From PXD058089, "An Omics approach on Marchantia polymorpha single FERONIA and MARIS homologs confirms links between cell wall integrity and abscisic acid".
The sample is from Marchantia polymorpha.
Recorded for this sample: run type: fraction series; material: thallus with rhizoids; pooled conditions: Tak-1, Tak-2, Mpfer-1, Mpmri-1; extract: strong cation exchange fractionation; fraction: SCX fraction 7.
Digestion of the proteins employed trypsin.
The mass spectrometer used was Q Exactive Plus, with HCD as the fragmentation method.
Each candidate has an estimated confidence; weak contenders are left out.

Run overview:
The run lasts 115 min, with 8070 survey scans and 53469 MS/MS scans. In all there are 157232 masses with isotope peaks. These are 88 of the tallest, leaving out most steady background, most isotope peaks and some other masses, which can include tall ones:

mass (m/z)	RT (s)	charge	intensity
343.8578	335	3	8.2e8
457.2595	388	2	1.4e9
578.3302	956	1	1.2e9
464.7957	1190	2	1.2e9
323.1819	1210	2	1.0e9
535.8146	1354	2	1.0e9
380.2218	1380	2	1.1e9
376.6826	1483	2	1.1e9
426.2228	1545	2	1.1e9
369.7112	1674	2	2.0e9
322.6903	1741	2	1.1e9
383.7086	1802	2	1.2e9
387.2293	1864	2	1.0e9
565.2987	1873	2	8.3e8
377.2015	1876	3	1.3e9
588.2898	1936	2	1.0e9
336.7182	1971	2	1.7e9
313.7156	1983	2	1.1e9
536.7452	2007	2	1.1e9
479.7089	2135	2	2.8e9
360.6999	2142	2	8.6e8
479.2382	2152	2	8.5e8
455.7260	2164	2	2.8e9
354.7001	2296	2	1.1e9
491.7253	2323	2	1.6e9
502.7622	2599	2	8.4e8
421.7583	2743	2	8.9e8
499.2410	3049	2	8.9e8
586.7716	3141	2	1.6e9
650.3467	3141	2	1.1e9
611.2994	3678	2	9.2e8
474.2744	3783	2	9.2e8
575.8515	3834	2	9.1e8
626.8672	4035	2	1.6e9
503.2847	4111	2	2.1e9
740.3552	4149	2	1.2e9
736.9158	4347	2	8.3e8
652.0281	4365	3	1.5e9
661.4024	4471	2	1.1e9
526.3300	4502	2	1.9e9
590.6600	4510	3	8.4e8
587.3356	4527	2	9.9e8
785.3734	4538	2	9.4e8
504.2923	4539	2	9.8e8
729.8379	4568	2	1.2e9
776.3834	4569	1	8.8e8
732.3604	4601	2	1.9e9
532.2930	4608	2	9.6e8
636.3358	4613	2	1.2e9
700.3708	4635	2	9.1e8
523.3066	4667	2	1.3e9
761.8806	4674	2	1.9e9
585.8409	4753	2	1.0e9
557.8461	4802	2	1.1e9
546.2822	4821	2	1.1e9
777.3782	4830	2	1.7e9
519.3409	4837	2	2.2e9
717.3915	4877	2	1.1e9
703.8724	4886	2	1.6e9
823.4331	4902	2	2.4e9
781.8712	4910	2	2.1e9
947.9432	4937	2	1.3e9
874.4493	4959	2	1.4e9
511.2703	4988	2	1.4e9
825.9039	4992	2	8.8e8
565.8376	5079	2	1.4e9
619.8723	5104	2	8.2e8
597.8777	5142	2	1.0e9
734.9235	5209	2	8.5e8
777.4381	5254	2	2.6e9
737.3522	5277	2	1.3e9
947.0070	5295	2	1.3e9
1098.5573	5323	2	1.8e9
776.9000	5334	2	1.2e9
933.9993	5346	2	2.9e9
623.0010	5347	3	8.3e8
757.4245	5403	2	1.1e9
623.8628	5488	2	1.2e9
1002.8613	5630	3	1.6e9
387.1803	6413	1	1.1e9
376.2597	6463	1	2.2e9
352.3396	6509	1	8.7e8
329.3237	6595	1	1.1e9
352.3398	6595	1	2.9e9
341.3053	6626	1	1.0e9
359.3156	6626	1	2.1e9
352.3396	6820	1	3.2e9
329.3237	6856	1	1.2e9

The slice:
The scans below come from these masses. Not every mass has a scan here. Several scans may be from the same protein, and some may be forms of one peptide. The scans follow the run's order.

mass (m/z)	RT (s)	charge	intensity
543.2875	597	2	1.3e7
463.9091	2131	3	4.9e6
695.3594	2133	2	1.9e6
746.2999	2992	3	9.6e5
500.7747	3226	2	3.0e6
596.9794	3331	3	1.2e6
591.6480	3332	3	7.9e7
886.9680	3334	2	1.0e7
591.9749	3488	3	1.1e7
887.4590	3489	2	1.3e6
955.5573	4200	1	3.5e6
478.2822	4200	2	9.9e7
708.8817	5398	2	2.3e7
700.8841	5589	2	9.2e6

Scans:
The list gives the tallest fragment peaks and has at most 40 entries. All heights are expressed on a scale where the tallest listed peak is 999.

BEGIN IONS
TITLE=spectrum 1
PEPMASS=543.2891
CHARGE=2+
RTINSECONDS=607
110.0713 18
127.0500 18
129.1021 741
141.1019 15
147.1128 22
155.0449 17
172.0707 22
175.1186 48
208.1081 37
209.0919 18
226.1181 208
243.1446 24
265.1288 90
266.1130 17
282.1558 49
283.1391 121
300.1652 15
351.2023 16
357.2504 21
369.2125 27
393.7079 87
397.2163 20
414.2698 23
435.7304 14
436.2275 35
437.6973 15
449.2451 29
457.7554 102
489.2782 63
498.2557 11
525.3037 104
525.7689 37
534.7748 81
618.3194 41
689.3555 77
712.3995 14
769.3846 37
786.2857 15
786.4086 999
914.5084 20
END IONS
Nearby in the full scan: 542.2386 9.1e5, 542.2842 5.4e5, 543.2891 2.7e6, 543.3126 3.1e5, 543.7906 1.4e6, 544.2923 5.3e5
Leading candidate: GNKPAESINR
Chance of being right: 99%
Source protein: Ribosomal eL28/Mak16 domain-containing protein (Mp_1g26940, A0AAF6AUP7)
Assignments:
- y1, 175.1186
- y4, 489.2782
- y5, 618.3194
- y6, 689.3555
- y7, 786.4086
- y7²⁺, 393.7079
- y8, 914.5084
- y8²⁺, 457.7554
- b2, 172.0707
- b3, 300.1652
- b4, 397.2163
- y7-NH3, 769.3846
- y8-NH3²⁺, 449.2451
- b2-NH3, 155.0449
- b3-H2O, 282.1558
- b3-NH3, 283.1391
- b5-NH3²⁺, 226.1181
- precursor-NH3²⁺, 534.7748
- NK internal, 243.1446
- PAESI internal, 498.2557

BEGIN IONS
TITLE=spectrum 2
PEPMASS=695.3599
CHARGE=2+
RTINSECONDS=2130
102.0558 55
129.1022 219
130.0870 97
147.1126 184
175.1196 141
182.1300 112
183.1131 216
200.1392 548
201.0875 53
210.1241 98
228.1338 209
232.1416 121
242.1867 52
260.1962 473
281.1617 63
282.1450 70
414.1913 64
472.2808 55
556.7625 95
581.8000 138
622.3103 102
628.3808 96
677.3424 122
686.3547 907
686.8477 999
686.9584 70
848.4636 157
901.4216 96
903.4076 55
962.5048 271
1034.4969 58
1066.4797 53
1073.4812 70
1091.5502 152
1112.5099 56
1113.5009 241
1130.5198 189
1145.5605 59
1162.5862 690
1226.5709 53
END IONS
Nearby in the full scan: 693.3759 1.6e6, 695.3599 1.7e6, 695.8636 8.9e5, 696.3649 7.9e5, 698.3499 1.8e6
Leading candidate: QVAENGYRPDLK
Chance of being right: 99%
Source protein: Ribosomal eL28/Mak16 domain-containing protein (Mp_1g26940, A0AAF6AUP7)
Assignments:
- y1, 147.1126
- y2, 260.1962
- y4, 472.2808
- y5, 628.3808
- y7, 848.4636
- y8, 962.5048
- y9, 1091.5502
- y10, 1162.5862
- y10²⁺, 581.8000
- b2, 228.1338
- b10, 1130.5198
- b11²⁺, 622.3103
- y1-H2O, 129.1022
- y1-NH3, 130.0870
- y2-H2O, 242.1867
- y10-NH3, 1145.5605
- b2-H2O, 210.1241
- b3-H2O, 281.1617
- b3-NH3, 282.1450
- b8-NH3, 901.4216
- b10-H2O, 1112.5099
- b10-NH3, 1113.5009
- b10-H2O²⁺, 556.7625
- b11-NH3, 1226.5709
- a2, 200.1392
- precursor-H2O²⁺, 686.3547
- precursor-NH3²⁺, 686.8477
- AE internal, 201.0875
- immonium E, 102.0558

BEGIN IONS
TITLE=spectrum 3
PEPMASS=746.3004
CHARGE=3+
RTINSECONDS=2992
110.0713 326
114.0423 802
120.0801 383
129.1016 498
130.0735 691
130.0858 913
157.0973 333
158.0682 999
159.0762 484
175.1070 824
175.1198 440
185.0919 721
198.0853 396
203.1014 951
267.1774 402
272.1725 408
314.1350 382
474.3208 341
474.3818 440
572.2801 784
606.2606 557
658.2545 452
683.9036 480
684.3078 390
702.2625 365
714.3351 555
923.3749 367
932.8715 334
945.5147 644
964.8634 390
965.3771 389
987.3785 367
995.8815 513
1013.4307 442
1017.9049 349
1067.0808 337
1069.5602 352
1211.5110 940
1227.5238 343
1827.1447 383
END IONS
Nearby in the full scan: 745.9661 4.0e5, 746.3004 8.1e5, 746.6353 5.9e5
Leading candidate: not identified

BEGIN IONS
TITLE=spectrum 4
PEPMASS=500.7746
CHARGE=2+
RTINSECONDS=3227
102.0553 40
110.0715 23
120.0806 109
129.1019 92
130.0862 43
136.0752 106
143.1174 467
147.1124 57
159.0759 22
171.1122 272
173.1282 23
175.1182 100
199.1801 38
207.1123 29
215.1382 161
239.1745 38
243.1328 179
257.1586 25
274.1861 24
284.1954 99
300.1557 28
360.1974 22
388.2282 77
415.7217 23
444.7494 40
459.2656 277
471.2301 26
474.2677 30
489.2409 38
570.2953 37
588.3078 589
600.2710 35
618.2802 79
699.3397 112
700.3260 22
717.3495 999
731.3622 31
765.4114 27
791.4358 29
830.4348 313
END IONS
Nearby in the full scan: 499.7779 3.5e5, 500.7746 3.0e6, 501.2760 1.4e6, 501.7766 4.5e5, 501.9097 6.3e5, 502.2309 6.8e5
Leading candidate: GLIEEANRV
Chance of being right: 99%
Source protein: RanBP2-type domain-containing protein (MARPO_0094s0058, A0A2R6WGA7)
Assignments:
- y2, 274.1861
- y3, 388.2282
- y4, 459.2656
- y5, 588.3078
- y6, 717.3495
- y7, 830.4348
- y7²⁺, 415.7217
- b2, 171.1122
- b3, 284.1954
- y2-NH3, 257.1586
- y5-H2O, 570.2953
- y6-H2O, 699.3397
- y6-NH3, 700.3260
- a2, 143.1174
- IE-CO internal, 215.1382
- IE internal, 243.1328
- EANR internal, 471.2301
- immonium E, 102.0553

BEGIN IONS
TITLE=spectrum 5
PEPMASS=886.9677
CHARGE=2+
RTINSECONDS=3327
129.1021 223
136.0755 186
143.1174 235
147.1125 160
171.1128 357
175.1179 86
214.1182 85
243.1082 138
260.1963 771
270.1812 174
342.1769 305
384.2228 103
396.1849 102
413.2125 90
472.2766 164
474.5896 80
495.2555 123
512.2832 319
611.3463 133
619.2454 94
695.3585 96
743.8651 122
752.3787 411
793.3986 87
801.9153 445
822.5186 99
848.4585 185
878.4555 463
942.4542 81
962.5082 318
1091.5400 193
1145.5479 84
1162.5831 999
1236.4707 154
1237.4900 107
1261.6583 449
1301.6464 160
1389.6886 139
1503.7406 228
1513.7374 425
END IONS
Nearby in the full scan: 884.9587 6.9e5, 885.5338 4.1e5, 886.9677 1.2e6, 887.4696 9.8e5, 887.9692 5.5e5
Against scan 2, the neutral mass is about 383.22 Da heavier. Recurring here: that scan's y1, y2, y4, y7, y8, y9 and y10. Moved by the same mass: that scan's b2 to 611.3463 (b6 here), b10 to 1513.7374 (b14 here).
Leading candidate: AVVNQVAENGYRPDLK
Chance of being right: 99%
Source protein: Ribosomal eL28/Mak16 domain-containing protein (Mp_1g26940, A0AAF6AUP7)
Assignments:
- y1, 147.1125
- y2, 260.1963
- y4, 472.2766
- y7, 848.4585
- y8, 962.5082
- y9, 1091.5400
- y10, 1162.5831
- y11, 1261.6583
- y12²⁺, 695.3585
- y13, 1503.7406
- y13²⁺, 752.3787
- y14²⁺, 801.9153
- b2, 171.1128
- b3, 270.1812
- b4, 384.2228
- b5, 512.2832
- b6, 611.3463
- b11, 1145.5479
- b12, 1301.6464
- b14, 1513.7374
- y1-H2O, 129.1021
- y13-NH3²⁺, 743.8651
- y14-NH3²⁺, 793.3986
- b5-NH3, 495.2555
- a2, 143.1174
- precursor-NH3²⁺, 878.4555
- VN internal, 214.1182
- NQ internal, 243.1082
- VNQ internal, 342.1769
- NQVA internal, 413.2125
- immonium Y, 136.0755

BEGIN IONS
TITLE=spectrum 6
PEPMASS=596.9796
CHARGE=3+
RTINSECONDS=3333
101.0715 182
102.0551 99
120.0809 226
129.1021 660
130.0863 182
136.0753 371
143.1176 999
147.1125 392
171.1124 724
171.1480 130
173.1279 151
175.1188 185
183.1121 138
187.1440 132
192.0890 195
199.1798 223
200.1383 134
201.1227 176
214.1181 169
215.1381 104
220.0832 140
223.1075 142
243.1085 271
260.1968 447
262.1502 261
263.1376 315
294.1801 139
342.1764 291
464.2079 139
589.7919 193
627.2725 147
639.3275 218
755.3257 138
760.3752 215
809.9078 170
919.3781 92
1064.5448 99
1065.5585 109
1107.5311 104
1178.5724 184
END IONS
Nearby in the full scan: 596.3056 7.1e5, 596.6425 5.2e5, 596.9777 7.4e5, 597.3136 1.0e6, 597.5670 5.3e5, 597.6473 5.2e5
Leading candidate: AVVNQVAENGYRP[+15.9949]DLK
Chance of being right: 35%
Competing matches: none of these (confidence 65%)
Source protein: Ribosomal eL28/Mak16 domain-containing protein (Mp_1g26940, A0AAF6AUP7), if the peptide is right
Assignments:
- y1, 147.1125
- y2, 260.1968
- y9, 1107.5311
- y10, 1178.5724
- y10²⁺, 589.7919
- y11²⁺, 639.3275
- y13²⁺, 760.3752
- y14²⁺, 809.9078
- b2, 171.1124
- y1-H2O, 129.1021
- y1-NH3, 130.0863
- a2, 143.1176
- VN internal, 214.1181
- NQ internal, 243.1085
- VNQ internal, 342.1764
- immonium Q, 101.0715
- immonium E, 102.0551
- immonium Y, 136.0753

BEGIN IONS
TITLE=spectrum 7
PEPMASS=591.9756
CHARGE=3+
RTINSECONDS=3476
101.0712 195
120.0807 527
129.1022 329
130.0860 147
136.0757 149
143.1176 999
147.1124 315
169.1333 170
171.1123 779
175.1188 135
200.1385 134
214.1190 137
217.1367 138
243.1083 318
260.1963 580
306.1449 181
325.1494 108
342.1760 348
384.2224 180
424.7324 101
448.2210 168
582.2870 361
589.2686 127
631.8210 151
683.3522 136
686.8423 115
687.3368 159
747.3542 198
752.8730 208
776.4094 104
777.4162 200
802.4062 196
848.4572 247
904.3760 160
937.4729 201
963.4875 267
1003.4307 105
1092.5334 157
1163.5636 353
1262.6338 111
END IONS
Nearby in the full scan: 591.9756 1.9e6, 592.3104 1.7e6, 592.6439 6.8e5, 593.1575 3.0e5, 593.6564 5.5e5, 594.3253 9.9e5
Against scan 5, the neutral mass is about 0.98 Da heavier. Shared peaks include that scan's b2, b4, y1, y2 and y7. Moved by the same mass, divided by the ion's charge: scan 5's y8 to 963.4875, y9 to 1092.5334, y10 to 1163.5636, y11 to 1262.6338, y13²⁺ to 752.8730.
Leading candidate: AVVNQVAEN[+0.9840]GYRPDLK
Chance of being right: 99%
Source protein: Ribosomal eL28/Mak16 domain-containing protein (Mp_1g26940, A0AAF6AUP7)
Assignments:
- y1, 147.1124
- y2, 260.1963
- y7, 848.4572
- y7²⁺, 424.7324
- y8, 963.4875
- y9, 1092.5334
- y10, 1163.5636
- y10²⁺, 582.2870
- y11, 1262.6338
- y11²⁺, 631.8210
- y13²⁺, 752.8730
- y14²⁺, 802.4062
- b2, 171.1123
- b4, 384.2224
- y1-H2O, 129.1022
- y1-NH3, 130.0860
- y12-H2O²⁺, 686.8423
- y12-NH3²⁺, 687.3368
- a2, 143.1176
- VN internal, 214.1190
- NQ internal, 243.1083
- VNQ internal, 342.1760
- immonium Q, 101.0712
- immonium Y, 136.0757

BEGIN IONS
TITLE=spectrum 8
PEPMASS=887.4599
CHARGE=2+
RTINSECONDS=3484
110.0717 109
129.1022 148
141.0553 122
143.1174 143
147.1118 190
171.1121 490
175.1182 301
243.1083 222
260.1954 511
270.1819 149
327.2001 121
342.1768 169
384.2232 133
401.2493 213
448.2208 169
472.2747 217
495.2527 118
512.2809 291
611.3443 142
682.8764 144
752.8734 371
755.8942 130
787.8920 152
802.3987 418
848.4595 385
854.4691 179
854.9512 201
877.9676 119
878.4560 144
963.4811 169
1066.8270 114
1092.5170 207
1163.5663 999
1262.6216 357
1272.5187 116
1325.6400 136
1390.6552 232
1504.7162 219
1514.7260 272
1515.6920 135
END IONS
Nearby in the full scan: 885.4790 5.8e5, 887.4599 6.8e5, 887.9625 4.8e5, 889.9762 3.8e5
The same neutral mass as scan 7, in a different charge state and at about the same time. The peaks in common include that scan's y2, y7, y8, y9, y10, y11, y13²⁺ and y14²⁺.
Leading candidate: AVVNQVAEN[+0.9840]GYRPDLK
Chance of being right: 99%
Source protein: Ribosomal eL28/Mak16 domain-containing protein (Mp_1g26940, A0AAF6AUP7)
Assignments:
- y1, 147.1118
- y2, 260.1954
- y4, 472.2747
- y7, 848.4595
- y8, 963.4811
- y9, 1092.5170
- y10, 1163.5663
- y11, 1262.6216
- y13, 1504.7162
- y13²⁺, 752.8734
- y14²⁺, 802.3987
- b2, 171.1121
- b3, 270.1819
- b4, 384.2232
- b5, 512.2809
- b6, 611.3443
- b14, 1514.7260
- y1-H2O, 129.1022
- b5-NH3, 495.2527
- a2, 143.1174
- precursor-H2O²⁺, 878.4560
- NQ internal, 243.1083
- VNQ internal, 342.1768

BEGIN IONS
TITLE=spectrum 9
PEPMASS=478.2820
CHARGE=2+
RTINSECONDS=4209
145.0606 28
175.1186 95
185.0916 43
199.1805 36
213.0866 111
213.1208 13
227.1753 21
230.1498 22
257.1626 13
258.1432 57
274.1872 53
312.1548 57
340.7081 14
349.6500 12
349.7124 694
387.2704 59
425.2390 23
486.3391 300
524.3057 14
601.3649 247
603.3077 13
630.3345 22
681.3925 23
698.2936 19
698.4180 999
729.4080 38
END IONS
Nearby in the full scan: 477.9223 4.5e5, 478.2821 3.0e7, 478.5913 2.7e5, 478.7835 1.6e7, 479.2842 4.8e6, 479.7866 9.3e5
Leading candidate: SGIPDVLVR
Chance of being right: 99%
Source protein: Plastid lipid-associated protein/fibrillin conserved domain-containing protein (AXG93_4548s1220, A0A176W8V6)
Assignments:
- y1, 175.1186
- y2, 274.1872
- y3, 387.2704
- y4, 486.3391
- y5, 601.3649
- y6, 698.4180
- y6²⁺, 349.7124
- b2, 145.0606
- b3, 258.1432
- y2-NH3, 257.1626
- y6-NH3, 681.3925
- y6-H2O²⁺, 340.7081
- a3, 230.1498
- PD-CO internal, 185.0916
- PD internal, 213.0866
- PDV internal, 312.1548
- IPDV internal, 425.2390
- PDVLV internal, 524.3057

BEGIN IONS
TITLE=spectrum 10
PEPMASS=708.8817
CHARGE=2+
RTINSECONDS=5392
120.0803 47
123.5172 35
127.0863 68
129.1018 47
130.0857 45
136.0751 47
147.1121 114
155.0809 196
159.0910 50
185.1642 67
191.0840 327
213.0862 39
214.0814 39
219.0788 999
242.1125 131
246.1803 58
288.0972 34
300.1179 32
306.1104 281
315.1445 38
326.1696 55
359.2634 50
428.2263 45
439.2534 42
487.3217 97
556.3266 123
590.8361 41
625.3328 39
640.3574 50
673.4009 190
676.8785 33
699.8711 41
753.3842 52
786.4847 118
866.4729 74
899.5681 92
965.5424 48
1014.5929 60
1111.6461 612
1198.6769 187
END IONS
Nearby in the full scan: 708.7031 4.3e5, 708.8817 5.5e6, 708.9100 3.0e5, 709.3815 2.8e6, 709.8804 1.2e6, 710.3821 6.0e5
Leading candidate: M[+15.9949]ASPDLLWQLVK
Chance of being right: 99%
Source protein: Ribosomal eL28/Mak16 domain-containing protein (Mp_1g26940, A0AAF6AUP7)
Assignments:
- y1, 147.1121
- y2, 246.1803
- y3, 359.2634
- y4, 487.3217
- y5, 673.4009
- y6, 786.4847
- y7, 899.5681
- y8, 1014.5929
- y9, 1111.6461
- y9²⁺, 556.3266
- y10, 1198.6769
- b2, 219.0788
- b3, 306.1104
- y1-H2O, 129.1018
- y1-NH3, 130.0857
- y10-H2O²⁺, 590.8361
- b2-CH4SO, 155.0809
- b3-CH4SO, 242.1125
- b3-H2O, 288.0972
- a2, 191.0840
- precursor-CH4SO²⁺, 676.8785
- precursor-H2O²⁺, 699.8711
- PD internal, 213.0862
- SPD internal, 300.1179
- WQ internal, 315.1445
- PDL internal, 326.1696
- LWQ internal, 428.2263
- PDLL internal, 439.2534
- PDLLW internal, 625.3328
- PDLLWQ internal, 753.3842
- immonium W, 159.0910

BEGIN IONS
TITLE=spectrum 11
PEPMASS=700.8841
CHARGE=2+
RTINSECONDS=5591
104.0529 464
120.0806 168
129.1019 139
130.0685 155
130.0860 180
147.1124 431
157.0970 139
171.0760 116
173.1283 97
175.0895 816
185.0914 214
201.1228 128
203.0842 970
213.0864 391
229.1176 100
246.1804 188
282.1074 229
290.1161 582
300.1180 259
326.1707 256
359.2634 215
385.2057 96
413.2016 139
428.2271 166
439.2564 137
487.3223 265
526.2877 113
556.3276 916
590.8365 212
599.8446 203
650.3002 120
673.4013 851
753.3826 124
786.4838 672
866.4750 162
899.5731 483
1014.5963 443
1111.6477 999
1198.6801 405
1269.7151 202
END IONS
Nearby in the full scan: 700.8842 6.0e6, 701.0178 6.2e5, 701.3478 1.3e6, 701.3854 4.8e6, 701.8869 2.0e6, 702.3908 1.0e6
Against scan 10, the neutral mass is about 16.00 Da lighter. Shared peaks include that scan's y4, y5, y6, y7, y8, y9, y9²⁺ and y10. Shifted by that mass: that scan's b2 to 203.0842, b3 to 290.1161.
Leading candidate: MASPDLLWQLVK
Chance of being right: 99%
Source protein: Ribosomal eL28/Mak16 domain-containing protein (Mp_1g26940, A0AAF6AUP7)
Assignments:
- y1, 147.1124
- y2, 246.1804
- y3, 359.2634
- y4, 487.3223
- y5, 673.4013
- y6, 786.4838
- y7, 899.5731
- y8, 1014.5963
- y9, 1111.6477
- y9²⁺, 556.3276
- y10, 1198.6801
- y10²⁺, 599.8446
- y11, 1269.7151
- b2, 203.0842
- b3, 290.1161
- y1-H2O, 129.1019
- y1-NH3, 130.0860
- y10-H2O²⁺, 590.8365
- a2, 175.0895
- SP-CO internal, 157.0970
- SP internal, 185.0914
- DL-CO internal, 201.1228
- PD internal, 213.0864
- DL internal, 229.1176
- SPD-H2O internal, 282.1074
- SPD internal, 300.1180
- PDL internal, 326.1707
- SPDL internal, 413.2016
- LWQ internal, 428.2271
- PDLL internal, 439.2564
- immonium M, 104.0529

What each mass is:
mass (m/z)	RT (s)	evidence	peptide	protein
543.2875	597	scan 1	GNKPAESINR	Ribosomal eL28/Mak16 domain-containing protein (A0AAF6AUP7)
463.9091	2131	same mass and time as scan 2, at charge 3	QVAENGYRPDLK	Ribosomal eL28/Mak16 domain-containing protein (A0AAF6AUP7)
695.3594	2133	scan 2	QVAENGYRPDLK	Ribosomal eL28/Mak16 domain-containing protein (A0AAF6AUP7)
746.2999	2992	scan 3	unlabelled	-
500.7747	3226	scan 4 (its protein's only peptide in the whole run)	GLIEEANRV	RanBP2-type domain-containing protein (A0A2R6WGA7) (rests on one peptide)
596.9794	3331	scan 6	AVVNQVAENGYRP[+15.9949]DLK (only a guess)	Ribosomal eL28/Mak16 domain-containing protein (A0AAF6AUP7), if the peptide is right
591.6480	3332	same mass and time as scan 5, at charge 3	AVVNQVAENGYRPDLK	Ribosomal eL28/Mak16 domain-containing protein (A0AAF6AUP7)
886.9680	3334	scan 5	AVVNQVAENGYRPDLK	Ribosomal eL28/Mak16 domain-containing protein (A0AAF6AUP7)
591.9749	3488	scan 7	AVVNQVAEN[+0.9840]GYRPDLK	Ribosomal eL28/Mak16 domain-containing protein (A0AAF6AUP7)
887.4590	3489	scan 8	AVVNQVAEN[+0.9840]GYRPDLK	Ribosomal eL28/Mak16 domain-containing protein (A0AAF6AUP7)
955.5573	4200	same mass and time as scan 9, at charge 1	SGIPDVLVR	Plastid lipid-associated protein/fibrillin conserved domain-containing protein (A0A176W8V6)
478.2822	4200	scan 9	SGIPDVLVR	Plastid lipid-associated protein/fibrillin conserved domain-containing protein (A0A176W8V6)
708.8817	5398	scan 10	M[+15.9949]ASPDLLWQLVK	Ribosomal eL28/Mak16 domain-containing protein (A0AAF6AUP7)
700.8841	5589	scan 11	MASPDLLWQLVK	Ribosomal eL28/Mak16 domain-containing protein (A0AAF6AUP7)

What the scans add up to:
- Scans 1, 2, 5, 7, 8, 10 and 11: 4 peptides of Ribosomal eL28/Mak16 domain-containing protein (Mp_1g26940, A0AAF6AUP7). These scans cover residues 4-15, 79-88 and 101-116 of its 149 residues. Scan 6 may belong here too.